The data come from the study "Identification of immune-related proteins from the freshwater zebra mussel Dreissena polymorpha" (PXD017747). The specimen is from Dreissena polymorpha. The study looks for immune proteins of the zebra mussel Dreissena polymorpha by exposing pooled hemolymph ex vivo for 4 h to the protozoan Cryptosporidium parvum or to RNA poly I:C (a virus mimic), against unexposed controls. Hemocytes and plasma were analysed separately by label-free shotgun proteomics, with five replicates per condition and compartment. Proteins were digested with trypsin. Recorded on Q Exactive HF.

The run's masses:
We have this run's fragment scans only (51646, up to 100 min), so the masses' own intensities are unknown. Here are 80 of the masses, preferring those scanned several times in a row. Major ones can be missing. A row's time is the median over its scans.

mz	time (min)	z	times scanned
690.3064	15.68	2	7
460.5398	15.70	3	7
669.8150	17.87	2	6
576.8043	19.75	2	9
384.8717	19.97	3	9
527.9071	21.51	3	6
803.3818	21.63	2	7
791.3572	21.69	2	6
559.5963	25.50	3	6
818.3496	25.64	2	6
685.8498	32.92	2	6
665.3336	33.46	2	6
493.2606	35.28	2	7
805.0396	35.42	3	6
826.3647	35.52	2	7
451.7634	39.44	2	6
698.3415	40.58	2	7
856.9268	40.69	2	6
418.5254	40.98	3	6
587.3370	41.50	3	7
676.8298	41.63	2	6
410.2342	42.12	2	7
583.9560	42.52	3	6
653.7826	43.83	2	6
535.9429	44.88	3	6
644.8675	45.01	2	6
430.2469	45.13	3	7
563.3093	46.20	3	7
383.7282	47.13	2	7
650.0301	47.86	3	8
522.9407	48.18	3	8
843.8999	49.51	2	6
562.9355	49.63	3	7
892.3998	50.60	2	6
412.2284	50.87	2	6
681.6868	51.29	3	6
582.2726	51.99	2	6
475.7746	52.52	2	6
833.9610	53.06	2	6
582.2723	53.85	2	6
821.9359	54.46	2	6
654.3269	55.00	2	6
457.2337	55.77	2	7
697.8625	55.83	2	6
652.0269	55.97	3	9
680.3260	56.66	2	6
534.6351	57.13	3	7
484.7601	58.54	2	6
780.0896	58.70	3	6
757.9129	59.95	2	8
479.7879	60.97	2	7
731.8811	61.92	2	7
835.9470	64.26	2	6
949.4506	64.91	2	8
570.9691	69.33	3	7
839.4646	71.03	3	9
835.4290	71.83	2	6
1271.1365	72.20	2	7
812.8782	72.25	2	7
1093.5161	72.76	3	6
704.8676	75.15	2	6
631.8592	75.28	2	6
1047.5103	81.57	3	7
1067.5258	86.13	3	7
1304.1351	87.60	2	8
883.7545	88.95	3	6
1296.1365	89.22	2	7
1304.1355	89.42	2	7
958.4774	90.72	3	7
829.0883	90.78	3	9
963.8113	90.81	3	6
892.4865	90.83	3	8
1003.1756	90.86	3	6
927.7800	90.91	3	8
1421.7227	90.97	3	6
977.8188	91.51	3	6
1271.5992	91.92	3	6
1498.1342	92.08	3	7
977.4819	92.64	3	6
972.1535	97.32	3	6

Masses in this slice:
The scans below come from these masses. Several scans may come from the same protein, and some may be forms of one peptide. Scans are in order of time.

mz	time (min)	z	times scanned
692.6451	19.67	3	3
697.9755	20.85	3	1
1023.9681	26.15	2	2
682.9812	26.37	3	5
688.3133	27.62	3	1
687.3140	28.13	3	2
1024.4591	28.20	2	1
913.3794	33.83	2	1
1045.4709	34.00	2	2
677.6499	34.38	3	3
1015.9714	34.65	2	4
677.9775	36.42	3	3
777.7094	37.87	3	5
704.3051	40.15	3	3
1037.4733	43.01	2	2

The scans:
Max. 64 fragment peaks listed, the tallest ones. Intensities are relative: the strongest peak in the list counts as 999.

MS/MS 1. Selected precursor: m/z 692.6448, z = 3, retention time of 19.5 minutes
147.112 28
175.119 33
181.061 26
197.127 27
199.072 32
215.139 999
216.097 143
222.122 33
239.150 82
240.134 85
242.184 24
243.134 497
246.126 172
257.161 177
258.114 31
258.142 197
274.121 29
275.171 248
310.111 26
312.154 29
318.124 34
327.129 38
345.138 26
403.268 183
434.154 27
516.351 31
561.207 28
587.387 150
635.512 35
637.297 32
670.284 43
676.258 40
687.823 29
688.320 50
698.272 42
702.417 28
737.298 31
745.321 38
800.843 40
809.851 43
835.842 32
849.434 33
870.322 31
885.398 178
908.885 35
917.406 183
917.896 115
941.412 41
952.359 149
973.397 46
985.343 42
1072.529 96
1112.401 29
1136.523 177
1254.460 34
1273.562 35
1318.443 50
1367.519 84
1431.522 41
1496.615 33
Suggested sequence: LESQEDTHGDDM[Oxidation]DALKQK (confident)
Explained peaks: 147.112 y(1), 215.139 a(2), 216.097 int. SQ, 242.184 int. LK, 243.134 b(2), 257.161 y(2)-H2O, 258.142 y(2)-NH3, 275.171 y(2), 310.111 int. HGD, 312.154 b(3)-H2O, 327.129 int. ESQ-H2O, 345.138 int. ESQ, 403.268 y(3), 516.351 y(4), 587.387 y(5), 637.297 y(11)^2, 687.823 y(12)^2, 702.417 y(6), 745.321 y(13)^2, 800.843 y(14)-H2O^2, 809.851 y(14)^2, 849.434 y(7), 885.398 y(16)-CH4SO^2, 908.885 y(16)-NH3^2, 917.406 y(16)^2, 973.397 y(17)-NH3^2, 1072.529 y(10)-CH4SO, 1136.523 y(10), 1273.562 y(11)

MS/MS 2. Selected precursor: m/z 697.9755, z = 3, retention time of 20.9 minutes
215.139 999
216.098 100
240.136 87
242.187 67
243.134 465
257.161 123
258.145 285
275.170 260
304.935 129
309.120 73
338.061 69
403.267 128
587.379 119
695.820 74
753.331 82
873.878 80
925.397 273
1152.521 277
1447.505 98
Suggested sequence: LESQEDTHGDDM[Dioxidation]DALKQK (doubtful)
Explained peaks: 215.139 a(2), 216.098 int. SQ, 242.187 int. LK, 243.134 b(2), 257.161 y(2)-H2O, 258.145 y(2)-NH3, 275.170 y(2), 403.267 y(3), 695.820 y(12)^2, 753.331 y(13)^2, 925.397 y(16)^2, 1152.521 y(10)

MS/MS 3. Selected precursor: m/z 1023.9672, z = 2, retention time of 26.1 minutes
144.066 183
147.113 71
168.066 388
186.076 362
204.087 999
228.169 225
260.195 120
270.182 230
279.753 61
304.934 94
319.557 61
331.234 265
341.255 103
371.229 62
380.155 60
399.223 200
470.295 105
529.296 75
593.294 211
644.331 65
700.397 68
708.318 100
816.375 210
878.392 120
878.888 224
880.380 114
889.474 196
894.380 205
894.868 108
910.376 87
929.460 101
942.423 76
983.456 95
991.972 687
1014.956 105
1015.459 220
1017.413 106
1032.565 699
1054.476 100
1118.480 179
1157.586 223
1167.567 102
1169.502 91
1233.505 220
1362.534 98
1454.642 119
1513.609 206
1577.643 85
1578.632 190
Suggested sequence: VKLESQEDTHGDDM[Oxidation]DALK (confident)
Explained peaks: 147.113 y(1), 228.169 b(2), 260.195 y(2), 331.234 y(3), 341.255 b(3), 371.229 int. KLE, 470.295 b(4), 529.296 y(5)-CH4SO, 593.294 y(5), 708.318 y(6), 816.375 y(8)-CH4SO, 878.392 y(16)-CH4SO^2, 878.888 y(16)-CH4SO^2 13C, 880.380 y(8), 894.380 b(16)^2, 910.376 y(16)^2, 929.460 b(8), 991.972 prec-CH4SO^2, 1014.956 prec-H2O^2, 1015.459 prec-NH3^2, 1017.413 y(9), 1054.476 y(10)-CH4SO, 1118.480 y(10), 1167.567 b(10), 1169.502 y(11)-CH4SO, 1233.505 y(11), 1362.534 y(12), 1454.642 b(13), 1577.643 y(14)

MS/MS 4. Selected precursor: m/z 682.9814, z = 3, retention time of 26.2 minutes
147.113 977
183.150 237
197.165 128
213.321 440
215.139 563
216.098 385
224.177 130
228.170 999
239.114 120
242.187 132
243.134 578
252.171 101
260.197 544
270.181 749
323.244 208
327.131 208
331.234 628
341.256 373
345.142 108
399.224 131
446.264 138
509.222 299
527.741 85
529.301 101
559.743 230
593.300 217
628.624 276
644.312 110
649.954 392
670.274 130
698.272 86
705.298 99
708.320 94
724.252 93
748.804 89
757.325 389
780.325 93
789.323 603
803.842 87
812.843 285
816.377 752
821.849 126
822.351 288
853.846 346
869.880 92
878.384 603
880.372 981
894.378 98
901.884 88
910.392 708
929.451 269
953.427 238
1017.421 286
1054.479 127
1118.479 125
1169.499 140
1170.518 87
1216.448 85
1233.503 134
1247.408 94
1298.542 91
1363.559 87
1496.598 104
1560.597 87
Same neutral mass as scan 3, at another charge and at about the same time. Recurring here: that scan's y(3), y(5), y(6), y(8), y(9), y(10), y(11) and y(16)^2.
Suggested sequence: VKLESQEDTHGDDM[Oxidation]DALK (confident)
Explained peaks: 147.113 y(1), 215.139 int. LE-CO, 216.098 int. SQ, 228.170 b(2), 239.114 int. TH, 242.187 y(2)-H2O, 243.134 int. LE, 260.197 y(2), 323.244 b(3)-H2O, 327.131 int. ESQ-H2O, 331.234 y(3), 341.256 b(3), 345.142 int. ESQ, 446.264 y(4), 509.222 y(9)^2, 527.741 y(10)-CH4SO^2, 529.301 y(5)-CH4SO, 559.743 y(10)^2, 593.300 y(5), 649.954 y(17)^3, 708.320 y(6), 757.325 y(14)-CH4SO^2, 780.325 y(14)-H2O^2, 789.323 y(14)^2, 816.377 y(8)-CH4SO, 821.849 y(15)-CH4SO^2, 853.846 y(15)^2, 878.384 y(16)-CH4SO^2, 880.372 y(8), 894.378 b(16)^2, 901.884 y(16)-NH3^2, 910.392 y(16)^2, 929.451 b(8), 953.427 y(9)-CH4SO, 1017.421 y(9), 1054.479 y(10)-CH4SO, 1118.479 y(10), 1233.503 y(11), 1298.542 y(12)-CH4SO, 1560.597 y(14)-NH3

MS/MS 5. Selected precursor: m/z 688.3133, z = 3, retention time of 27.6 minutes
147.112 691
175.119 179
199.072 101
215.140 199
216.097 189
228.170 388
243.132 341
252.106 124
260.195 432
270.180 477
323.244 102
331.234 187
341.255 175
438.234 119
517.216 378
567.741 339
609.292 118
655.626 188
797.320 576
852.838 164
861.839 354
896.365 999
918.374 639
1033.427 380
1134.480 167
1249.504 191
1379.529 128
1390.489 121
Relative to scan 4, this peptide measures about 16.00 Da heavier. The peaks in common include that scan's b(2), b(3), y(1), y(2) and y(3). Moved by the same mass, divided by the ion's charge: that scan's y(5) to 609.292, y(8) to 896.365, y(9) to 1033.427, y(9)^2 to 517.216, y(10) to 1134.480.
Suggested sequence: VKLESQEDTHGDDM[Dioxidation]DALK (fairly confident)
Explained peaks: 147.112 y(1), 215.140 int. LE-CO, 216.097 int. SQ, 228.170 b(2), 243.132 int. LE, 260.195 y(2), 323.244 b(3)-H2O, 331.234 y(3), 341.255 b(3), 517.216 y(9)^2, 567.741 y(10)^2, 609.292 y(5), 797.320 y(14)^2, 852.838 y(15)-H2O^2, 861.839 y(15)^2, 896.365 y(8), 918.374 y(16)^2, 1033.427 y(9), 1134.480 y(10), 1249.504 y(11)

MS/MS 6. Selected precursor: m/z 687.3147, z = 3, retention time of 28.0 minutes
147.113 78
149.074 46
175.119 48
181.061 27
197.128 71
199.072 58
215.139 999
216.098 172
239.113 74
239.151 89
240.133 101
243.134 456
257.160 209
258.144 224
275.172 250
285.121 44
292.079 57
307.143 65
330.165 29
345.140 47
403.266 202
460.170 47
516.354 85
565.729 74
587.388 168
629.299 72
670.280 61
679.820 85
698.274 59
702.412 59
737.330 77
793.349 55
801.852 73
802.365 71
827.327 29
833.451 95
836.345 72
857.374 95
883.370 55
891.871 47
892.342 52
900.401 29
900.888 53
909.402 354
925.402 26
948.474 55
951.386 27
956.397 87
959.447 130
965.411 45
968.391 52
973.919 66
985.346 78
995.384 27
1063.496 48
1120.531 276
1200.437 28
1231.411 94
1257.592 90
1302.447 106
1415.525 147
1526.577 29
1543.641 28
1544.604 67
Against scan 1, this peptide measures about 15.99 Da lighter. The peaks in common include that scan's b(2), y(1), y(2), y(3), y(4), y(5) and y(6). Moved by the same mass, divided by the ion's charge: that scan's y(7) to 833.451, y(10) to 1120.531, y(11) to 1257.592, y(11)^2 to 629.299, y(12)^2 to 679.820.
Suggested sequence: LESQEDTHGDDMDALKQK (confident)
Explained peaks: 147.113 y(1), 215.139 a(2), 216.098 int. SQ, 239.113 int. TH, 243.134 b(2), 257.160 y(2)-H2O, 258.144 y(2)-NH3, 275.172 y(2), 330.165 b(3), 345.140 int. ESQ, 403.266 y(3), 460.170 int. SQED, 516.354 y(4), 587.388 y(5), 629.299 y(11)^2, 679.820 y(12)^2, 702.412 y(6), 737.330 y(13)^2, 793.349 y(14)-NH3^2, 801.852 y(14)^2, 833.451 y(7), 857.374 y(15)-NH3^2, 900.401 y(16)-H2O^2, 900.888 y(16)-NH3^2, 909.402 y(16)^2, 948.474 y(8), 965.411 y(17)-NH3^2, 973.919 y(17)^2, 1063.496 y(9), 1120.531 y(10), 1257.592 y(11), 1526.577 b(14)-H2O, 1544.604 b(14)

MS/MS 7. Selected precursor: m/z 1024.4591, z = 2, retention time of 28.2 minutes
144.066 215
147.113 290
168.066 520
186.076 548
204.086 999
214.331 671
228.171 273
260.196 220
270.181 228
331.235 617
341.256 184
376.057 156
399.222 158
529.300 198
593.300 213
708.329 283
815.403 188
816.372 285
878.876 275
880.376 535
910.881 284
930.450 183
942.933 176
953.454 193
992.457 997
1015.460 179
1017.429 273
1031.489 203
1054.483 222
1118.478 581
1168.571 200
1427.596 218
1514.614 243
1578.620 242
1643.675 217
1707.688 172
Compared with scan 4, this peptide measures about 0.98 Da heavier. Recurring here: that scan's y(1), y(2), y(3), y(5), y(6), y(8), y(9) and y(10). Moved by the same mass, divided by the ion's charge: that scan's b(8) to 930.450, y(16)^2 to 910.881.
Suggested sequence: VKLESQ[Deamidated]EDTHGDDM[Oxidation]DALK (fairly confident)
Explained peaks: 147.113 y(1), 228.171 b(2), 260.196 y(2), 331.235 y(3), 341.256 b(3), 529.300 y(5)-CH4SO, 593.300 y(5), 708.329 y(6), 815.403 b(7), 816.372 y(8)-CH4SO, 878.876 y(16)-CH4SO^2, 880.376 y(8), 910.881 y(16)^2, 930.450 b(8), 992.457 prec-CH4SO^2, 1015.460 prec-H2O^2, 1017.429 y(9), 1031.489 b(9), 1054.483 y(10)-CH4SO, 1118.478 y(10), 1168.571 b(10), 1427.596 y(13)-CH4SO, 1578.620 y(14), 1643.675 y(15)-CH4SO, 1707.688 y(15)

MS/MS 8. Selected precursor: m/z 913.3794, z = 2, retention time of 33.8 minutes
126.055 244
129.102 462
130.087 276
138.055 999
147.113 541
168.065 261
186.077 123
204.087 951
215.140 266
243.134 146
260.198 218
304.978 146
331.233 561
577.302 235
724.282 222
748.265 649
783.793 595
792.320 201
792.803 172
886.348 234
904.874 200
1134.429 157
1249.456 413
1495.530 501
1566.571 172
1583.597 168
Suggested sequence: LESQEDTHGDDMDALK, carrying a sodium ion in place of a proton (+21.982 Da) at an undetermined site (tentative)
Explained peaks: 129.102 y(1)-H2O, 130.087 y(1)-NH3, 147.113 y(1), 215.140 a(2), 243.134 b(2), 260.198 y(2), 331.233 y(3), 577.302 y(5), 724.282 b(6), 748.265 b(13)^2, 783.793 b(14)^2, 792.320 y(14)^2, 904.874 prec-NH3^2, 1134.429 b(10), 1249.456 b(11), 1495.530 b(13), 1566.571 b(14)

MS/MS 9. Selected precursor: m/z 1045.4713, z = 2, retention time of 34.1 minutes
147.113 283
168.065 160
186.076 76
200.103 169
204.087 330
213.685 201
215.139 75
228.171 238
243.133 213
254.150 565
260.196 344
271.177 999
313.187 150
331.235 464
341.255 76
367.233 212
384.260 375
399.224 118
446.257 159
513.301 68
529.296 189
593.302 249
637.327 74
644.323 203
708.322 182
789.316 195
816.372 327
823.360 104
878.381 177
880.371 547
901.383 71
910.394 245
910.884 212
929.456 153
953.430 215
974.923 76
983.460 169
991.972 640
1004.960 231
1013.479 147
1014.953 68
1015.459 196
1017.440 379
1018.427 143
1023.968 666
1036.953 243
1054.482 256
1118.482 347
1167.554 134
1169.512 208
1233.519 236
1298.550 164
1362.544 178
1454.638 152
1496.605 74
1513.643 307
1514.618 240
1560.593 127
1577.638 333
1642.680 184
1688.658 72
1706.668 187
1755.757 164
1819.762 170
Relative to scan 4, this peptide measures about 43.01 Da heavier. The peaks in common include scan 4's y(5), y(6), y(8), y(9), y(10), y(11), y(14)^2 and y(16)^2. Shifted by that mass: scan 4's b(2) to 271.177, b(3) to 384.260.
Suggested sequence: VK[Carbamyl]LESQEDTHGDDM[Oxidation]DALK (fairly confident)
Explained peaks: 147.113 y(1), 215.139 int. LE-CO, 243.133 int. LE, 254.150 b(2)-NH3, 260.196 y(2), 271.177 b(2), 331.235 y(3), 367.233 b(3)-NH3, 384.260 b(3), 446.257 y(4), 513.301 b(4), 529.296 y(5)-CH4SO, 593.302 y(5), 644.323 y(6)-CH4SO, 708.322 y(6), 789.316 y(14)^2, 816.372 y(8)-CH4SO, 823.360 y(7), 878.381 y(16)-CH4SO^2, 880.371 y(8), 901.383 y(16)-H2O^2, 910.394 y(16)^2, 953.430 y(9)-CH4SO, 1017.440 y(9), 1036.953 prec-NH3^2, 1054.482 y(10)-CH4SO, 1118.482 y(10), 1169.512 y(11)-CH4SO, 1233.519 y(11), 1298.550 y(12)-CH4SO, 1362.544 y(12), 1513.643 y(14)-CH4SO, 1560.593 y(14)-NH3, 1577.638 y(14), 1642.680 y(15)-CH4SO, 1688.658 y(15)-H2O, 1706.668 y(15), 1755.757 y(16)-CH4SO, 1819.762 y(16)

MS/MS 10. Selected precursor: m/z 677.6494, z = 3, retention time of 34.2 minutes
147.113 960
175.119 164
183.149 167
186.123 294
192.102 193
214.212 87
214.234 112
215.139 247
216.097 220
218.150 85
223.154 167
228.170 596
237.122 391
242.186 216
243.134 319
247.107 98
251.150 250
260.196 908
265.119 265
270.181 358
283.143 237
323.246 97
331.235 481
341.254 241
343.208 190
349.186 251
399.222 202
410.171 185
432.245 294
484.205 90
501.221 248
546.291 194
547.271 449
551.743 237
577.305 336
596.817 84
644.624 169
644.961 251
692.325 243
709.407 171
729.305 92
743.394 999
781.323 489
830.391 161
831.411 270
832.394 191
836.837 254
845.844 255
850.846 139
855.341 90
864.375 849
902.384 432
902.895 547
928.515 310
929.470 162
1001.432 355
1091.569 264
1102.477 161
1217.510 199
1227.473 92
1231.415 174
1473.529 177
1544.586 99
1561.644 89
Relative to scan 3, the neutral mass is about 15.99 Da lighter. The peaks in common include scan 3's b(2), b(3), y(1), y(2) and y(3). Shifted by that mass: that scan's y(5) to 577.305, y(6) to 692.325, y(8) to 864.375, y(9) to 1001.432, y(10) to 1102.477.
Suggested sequence: VKLESQEDTHGDDMDALK (confident)
Explained peaks: 147.113 y(1), 215.139 int. LE-CO, 216.097 int. SQ, 228.170 b(2), 242.186 y(2)-H2O, 243.134 int. LE, 260.196 y(2), 323.246 b(3)-H2O, 331.235 y(3), 341.254 b(3), 501.221 y(9)^2, 551.743 y(10)^2, 577.305 y(5), 644.624 y(17)^3, 644.961 y(17)^3 13C, 692.325 y(6), 781.323 y(14)^2, 836.837 y(15)-H2O^2, 845.844 y(15)^2, 850.846 b(15)^2, 864.375 y(8), 902.384 y(16)^2, 1001.432 y(9), 1102.477 y(10), 1217.510 y(11), 1561.644 y(14)

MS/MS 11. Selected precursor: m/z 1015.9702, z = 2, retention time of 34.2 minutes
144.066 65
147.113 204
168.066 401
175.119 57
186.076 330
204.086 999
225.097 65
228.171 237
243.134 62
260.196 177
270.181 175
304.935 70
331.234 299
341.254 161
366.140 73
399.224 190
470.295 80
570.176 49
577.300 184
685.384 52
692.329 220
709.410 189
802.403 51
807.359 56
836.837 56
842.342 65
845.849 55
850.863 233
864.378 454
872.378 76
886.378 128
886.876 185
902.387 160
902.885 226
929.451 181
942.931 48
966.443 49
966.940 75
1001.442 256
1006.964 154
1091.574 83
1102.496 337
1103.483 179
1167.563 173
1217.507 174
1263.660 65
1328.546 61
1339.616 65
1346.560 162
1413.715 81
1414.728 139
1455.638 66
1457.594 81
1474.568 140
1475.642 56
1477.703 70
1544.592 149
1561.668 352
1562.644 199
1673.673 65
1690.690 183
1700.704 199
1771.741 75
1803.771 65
The same neutral mass as scan 10, at another charge and at about the same time. The peaks in common include scan 10's y(6), y(8), y(9), y(10), y(11), y(14), y(15)^2 and y(16)^2.
Suggested sequence: VKLESQEDTHGDDMDALK (confident)
Explained peaks: 147.113 y(1), 228.171 b(2), 243.134 int. LE, 260.196 y(2), 331.234 y(3), 341.254 b(3), 470.295 b(4), 577.300 y(5), 685.384 b(6), 692.329 y(6), 807.359 y(7), 836.837 y(15)-H2O^2, 842.342 b(15)-NH3^2, 845.849 y(15)^2, 850.863 b(15)^2, 864.378 y(8), 886.378 b(16)^2, 886.876 b(16)^2 13C, 902.387 y(16)^2, 902.885 y(16)^2 13C, 929.451 b(8), 942.931 b(17)^2, 966.443 y(17)^2, 966.940 y(17)^2 13C, 1001.442 y(9), 1006.964 prec-H2O^2, 1102.496 y(10), 1167.563 b(10), 1217.507 y(11), 1328.546 y(12)-H2O, 1339.616 b(12), 1346.560 y(12), 1457.594 y(13)-NH3, 1544.592 y(14)-NH3, 1561.668 y(14), 1673.673 y(15)-NH3, 1690.690 y(15), 1700.704 b(15), 1771.741 b(16), 1803.771 y(16)

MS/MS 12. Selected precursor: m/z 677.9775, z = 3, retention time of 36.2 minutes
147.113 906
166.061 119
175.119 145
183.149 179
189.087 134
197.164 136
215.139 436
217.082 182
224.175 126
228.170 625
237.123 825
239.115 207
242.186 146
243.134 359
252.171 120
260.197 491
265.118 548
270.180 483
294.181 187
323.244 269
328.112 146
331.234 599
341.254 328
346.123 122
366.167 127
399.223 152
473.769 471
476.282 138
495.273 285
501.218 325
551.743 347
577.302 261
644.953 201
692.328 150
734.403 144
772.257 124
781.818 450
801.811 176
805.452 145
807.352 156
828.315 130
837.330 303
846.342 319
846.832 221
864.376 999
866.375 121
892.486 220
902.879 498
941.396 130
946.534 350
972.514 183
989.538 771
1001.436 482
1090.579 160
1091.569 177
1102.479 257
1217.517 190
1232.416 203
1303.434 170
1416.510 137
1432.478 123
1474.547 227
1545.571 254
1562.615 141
Relative to scan 10, the neutral mass is about 0.98 Da heavier. The peaks in common include that scan's y(5), y(6), y(8), y(9), y(9)^2, y(10), y(10)^2 and y(11). Moved by the same mass, divided by the ion's charge: scan 10's y(14) to 1562.615, y(14)^2 to 781.818, y(15)^2 to 846.342, y(16)^2 to 902.879, y(17)^3 to 644.953.
Suggested sequence: VKLESQ[Deamidated]EDTHGDDMDALK (fairly confident)
Explained peaks: 147.113 y(1), 189.087 int. ES-CO, 215.139 int. LE-CO, 217.082 int. ES, 228.170 b(2), 239.115 int. TH, 242.186 y(2)-H2O, 243.134 int. LE, 260.197 y(2), 323.244 b(3)-H2O, 328.112 int. ESQ[Deamidated]-H2O, 331.234 y(3), 341.254 b(3), 346.123 int. ESQ[Deamidated], 501.218 y(9)^2, 551.743 y(10)^2, 577.302 y(5), 644.953 y(17)^3, 692.328 y(6), 781.818 y(14)^2, 807.352 y(7), 837.330 y(15)-H2O^2, 846.342 y(15)^2, 864.376 y(8), 902.879 y(16)^2, 1001.436 y(9), 1102.479 y(10), 1217.517 y(11), 1562.615 y(14)

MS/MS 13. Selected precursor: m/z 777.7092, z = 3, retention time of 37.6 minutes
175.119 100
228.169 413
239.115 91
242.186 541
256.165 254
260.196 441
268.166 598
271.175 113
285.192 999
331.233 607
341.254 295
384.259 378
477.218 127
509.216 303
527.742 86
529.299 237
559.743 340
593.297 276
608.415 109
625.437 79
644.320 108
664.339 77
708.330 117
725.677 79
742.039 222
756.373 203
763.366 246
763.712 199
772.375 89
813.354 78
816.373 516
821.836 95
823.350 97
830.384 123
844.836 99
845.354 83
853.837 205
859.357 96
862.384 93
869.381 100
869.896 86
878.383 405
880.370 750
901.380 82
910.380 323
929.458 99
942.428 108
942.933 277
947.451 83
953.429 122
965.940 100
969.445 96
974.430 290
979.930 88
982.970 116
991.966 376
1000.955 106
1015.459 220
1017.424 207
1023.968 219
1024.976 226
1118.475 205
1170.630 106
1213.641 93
Relative to scan 9, this peptide measures about 241.18 Da heavier. The peaks in common include scan 9's y(3), y(5), y(6), y(7), y(8), y(9), y(10) and y(16)^2. Shifted by that mass: scan 9's b(3) to 625.437 (b(5) here).
Suggested sequence: IK[Carbamyl]VKLESQEDTHGDDM[Oxidation]DALK (leaning) / [Carbamyl]-IKVKLESQEDTHGDDM[Oxidation]DALK (doubtful)
Same sequence; the site is what is uncertain.
Explained peaks, assuming the first: 228.169 int. VK, 239.115 int. TH, 242.186 y(2)-H2O, 260.196 y(2), 268.166 b(2)-NH3, 271.175 int. K[Carbamyl]V, 285.192 b(2), 331.233 y(3), 341.254 int. VKL, 384.259 b(3), 477.218 y(9)-CH4SO^2, 509.216 y(9)^2, 527.742 y(10)-CH4SO^2, 529.299 y(5)-CH4SO, 559.743 y(10)^2, 593.297 y(5), 608.415 b(5)-NH3, 625.437 b(5), 644.320 y(6)-CH4SO, 708.330 y(6), 756.373 prec-CH4SO^3, 816.373 y(8)-CH4SO, 823.350 y(7), 844.836 y(15)-H2O^2, 853.837 y(15)^2, 878.383 y(16)-CH4SO^2, 880.370 y(8), 901.380 y(16)-H2O^2, 910.380 y(16)^2, 942.428 y(17)-CH4SO^2, 953.429 y(9)-CH4SO, 974.430 y(17)^2, 991.966 y(18)-CH4SO^2, 1000.955 b(17)^2, 1015.459 y(18)-NH3^2, 1017.424 y(9), 1023.968 y(18)^2, 1118.475 y(10), 1213.641 b(10)

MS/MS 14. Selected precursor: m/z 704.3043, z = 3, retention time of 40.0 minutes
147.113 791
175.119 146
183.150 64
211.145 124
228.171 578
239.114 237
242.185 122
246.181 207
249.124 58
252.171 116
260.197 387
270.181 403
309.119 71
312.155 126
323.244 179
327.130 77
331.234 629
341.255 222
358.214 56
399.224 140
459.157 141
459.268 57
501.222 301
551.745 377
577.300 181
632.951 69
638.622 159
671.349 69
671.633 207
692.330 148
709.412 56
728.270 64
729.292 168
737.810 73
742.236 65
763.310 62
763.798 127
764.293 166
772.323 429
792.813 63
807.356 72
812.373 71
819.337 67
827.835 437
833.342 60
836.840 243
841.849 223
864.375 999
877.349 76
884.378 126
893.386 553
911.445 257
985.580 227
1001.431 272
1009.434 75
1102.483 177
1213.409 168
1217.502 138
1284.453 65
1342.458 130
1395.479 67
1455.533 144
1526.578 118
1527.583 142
Relative to scan 10, this peptide measures about 79.96 Da heavier. The peaks in common include that scan's y(5), y(6), y(8), y(9), y(9)^2, y(10), y(10)^2 and y(11).
Suggested sequence: VKLES[Phospho]QEDTHGDDMDALK (confident)
Explained peaks: 147.113 y(1), 211.145 b(2)-NH3, 228.171 b(2), 239.114 int. TH, 242.185 y(2)-H2O, 260.197 y(2), 323.244 b(3)-H2O, 331.234 y(3), 341.255 b(3), 501.222 y(9)^2, 551.745 y(10)^2, 577.300 y(5), 692.330 y(6), 729.292 y(13)-NH3^2, 737.810 y(13)^2, 772.323 y(14)-H3PO4^2, 807.356 y(7), 836.840 y(15)-H3PO4^2, 841.849 b(15)-H3PO4^2, 864.375 y(8), 893.386 y(16)-H3PO4^2, 911.445 b(8)-H3PO4, 1001.431 y(9), 1102.483 y(10), 1217.502 y(11)

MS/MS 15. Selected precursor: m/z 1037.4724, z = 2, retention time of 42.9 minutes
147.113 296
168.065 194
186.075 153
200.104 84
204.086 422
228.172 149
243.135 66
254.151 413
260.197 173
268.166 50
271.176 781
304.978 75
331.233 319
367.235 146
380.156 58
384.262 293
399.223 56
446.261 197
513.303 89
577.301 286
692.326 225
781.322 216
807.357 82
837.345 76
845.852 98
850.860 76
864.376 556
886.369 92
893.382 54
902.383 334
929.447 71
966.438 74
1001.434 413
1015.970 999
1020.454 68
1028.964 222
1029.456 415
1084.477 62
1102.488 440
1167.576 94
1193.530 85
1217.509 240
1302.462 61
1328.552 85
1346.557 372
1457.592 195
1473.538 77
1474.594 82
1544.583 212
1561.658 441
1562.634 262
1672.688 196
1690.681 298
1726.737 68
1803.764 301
Relative to scan 9, this peptide measures about 16.00 Da lighter. Recurring here: scan 9's b(2), b(3), b(4), y(1), y(2), y(3) and y(4). Moved by the same mass: scan 9's y(5) to 577.301, y(6) to 692.326, y(7) to 807.357, y(8) to 864.376, y(9) to 1001.434.
Suggested sequence: VK[Carbamyl]LESQEDTHGDDMDALK (leaning) / [Carbamyl]-VKLESQEDTHGDDMDALK (doubtful)
Same sequence; the site is what is uncertain.
Explained peaks, assuming the first: 147.113 y(1), 243.135 int. LE, 254.151 b(2)-NH3, 260.197 y(2), 271.176 b(2), 331.233 y(3), 367.235 b(3)-NH3, 384.262 b(3), 446.261 y(4), 513.303 b(4), 577.301 y(5), 692.326 y(6), 781.322 y(14)^2, 807.357 y(7), 837.345 y(15)-NH3^2, 845.852 y(15)^2, 864.376 y(8), 893.382 y(16)-H2O^2, 902.383 y(16)^2, 1001.434 y(9), 1028.964 prec-NH3^2, 1084.477 y(10)-H2O, 1102.488 y(10), 1193.530 b(10)-NH3, 1217.509 y(11), 1328.552 y(12)-H2O, 1346.557 y(12), 1457.592 y(13)-NH3, 1474.594 y(13), 1561.658 y(14), 1672.688 y(15)-H2O, 1690.681 y(15), 1803.764 y(16)

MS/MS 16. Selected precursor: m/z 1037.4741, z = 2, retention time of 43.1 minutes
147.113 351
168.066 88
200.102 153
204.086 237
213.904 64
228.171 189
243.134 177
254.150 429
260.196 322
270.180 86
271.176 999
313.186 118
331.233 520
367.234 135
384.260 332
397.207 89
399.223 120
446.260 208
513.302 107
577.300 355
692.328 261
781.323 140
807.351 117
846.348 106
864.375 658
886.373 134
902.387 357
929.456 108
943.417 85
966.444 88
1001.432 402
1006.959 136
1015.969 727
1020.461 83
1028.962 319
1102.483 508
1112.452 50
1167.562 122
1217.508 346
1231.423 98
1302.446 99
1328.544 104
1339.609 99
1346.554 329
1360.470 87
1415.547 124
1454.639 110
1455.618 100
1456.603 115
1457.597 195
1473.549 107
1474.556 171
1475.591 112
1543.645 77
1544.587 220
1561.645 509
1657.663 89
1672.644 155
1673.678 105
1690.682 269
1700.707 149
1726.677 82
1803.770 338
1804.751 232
Compared with scan 9, this peptide measures about 15.99 Da lighter. Recurring here: that scan's b(2), b(3), b(4), y(1), y(2), y(3) and y(4). Moved by the same mass: scan 9's y(5) to 577.300, y(6) to 692.328, y(7) to 807.351, y(8) to 864.375, y(9) to 1001.432.
Suggested sequence: VK[Carbamyl]LESQEDTHGDDMDALK (fairly confident)
Explained peaks: 147.113 y(1), 243.134 int. LE, 254.150 b(2)-NH3, 260.196 y(2), 271.176 b(2), 331.233 y(3), 367.234 b(3)-NH3, 384.260 b(3), 446.260 y(4), 513.302 b(4), 577.300 y(5), 692.328 y(6), 781.323 y(14)^2, 807.351 y(7), 864.375 y(8), 902.387 y(16)^2, 1001.432 y(9), 1028.962 prec-NH3^2, 1102.483 y(10), 1217.508 y(11), 1328.544 y(12)-H2O, 1346.554 y(12), 1456.603 y(13)-H2O, 1457.597 y(13)-H2O 13C, 1561.645 y(14), 1690.682 y(15), 1726.677 b(15)-NH3, 1803.770 y(16)

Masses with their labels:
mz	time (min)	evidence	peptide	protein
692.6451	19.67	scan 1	LESQEDTHGDDM[Oxidation]DALKQK	Superoxide dismutase copper/zinc binding domain-containing protein (A0A9D4JL19)
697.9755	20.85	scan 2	LESQEDTHGDDM[Dioxidation]DALKQK (only a guess)	Superoxide dismutase copper/zinc binding domain-containing protein (A0A9D4JL19), if the peptide is right
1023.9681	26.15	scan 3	VKLESQEDTHGDDM[Oxidation]DALK	Superoxide dismutase copper/zinc binding domain-containing protein (A0A9D4JL19)
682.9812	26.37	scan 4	VKLESQEDTHGDDM[Oxidation]DALK	Superoxide dismutase copper/zinc binding domain-containing protein (A0A9D4JL19)
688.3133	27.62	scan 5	VKLESQEDTHGDDM[Dioxidation]DALK	Superoxide dismutase copper/zinc binding domain-containing protein (A0A9D4JL19)
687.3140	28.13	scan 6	LESQEDTHGDDMDALKQK	Superoxide dismutase copper/zinc binding domain-containing protein (A0A9D4JL19)
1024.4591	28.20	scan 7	VKLESQ[Deamidated]EDTHGDDM[Oxidation]DALK	Superoxide dismutase copper/zinc binding domain-containing protein (A0A9D4JL19)
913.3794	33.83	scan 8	LESQEDTHGDDMDALK, carrying a sodium ion in place of a proton (+21.982 Da) at an undetermined site (only a guess)	Superoxide dismutase copper/zinc binding domain-containing protein (A0A9D4JL19), if the peptide is right
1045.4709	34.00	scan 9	VK[Carbamyl]LESQEDTHGDDM[Oxidation]DALK	Superoxide dismutase copper/zinc binding domain-containing protein (A0A9D4JL19)
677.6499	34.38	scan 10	VKLESQEDTHGDDMDALK	Superoxide dismutase copper/zinc binding domain-containing protein (A0A9D4JL19)
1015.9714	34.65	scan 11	VKLESQEDTHGDDMDALK	Superoxide dismutase copper/zinc binding domain-containing protein (A0A9D4JL19)
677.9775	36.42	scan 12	VKLESQ[Deamidated]EDTHGDDMDALK	Superoxide dismutase copper/zinc binding domain-containing protein (A0A9D4JL19)
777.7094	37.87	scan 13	IK[Carbamyl]VKLESQEDTHGDDM[Oxidation]DALK (site uncertain)	Superoxide dismutase copper/zinc binding domain-containing protein (A0A9D4JL19)
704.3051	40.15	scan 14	VKLES[Phospho]QEDTHGDDMDALK	Superoxide dismutase copper/zinc binding domain-containing protein (A0A9D4JL19)
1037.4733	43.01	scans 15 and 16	VK[Carbamyl]LESQEDTHGDDMDALK	Superoxide dismutase copper/zinc binding domain-containing protein (A0A9D4JL19)

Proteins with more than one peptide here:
- Scans 1, 3, 4, 5, 6, 7, 9, 10, 11, 12, 13, 14, 15 and 16: 3 peptides of Superoxide dismutase copper/zinc binding domain-containing protein (DPMN_117744, A0A9D4JL19). These scans cover residues 34-55 of its 268 residues. Scans 2 and 8 may belong here too.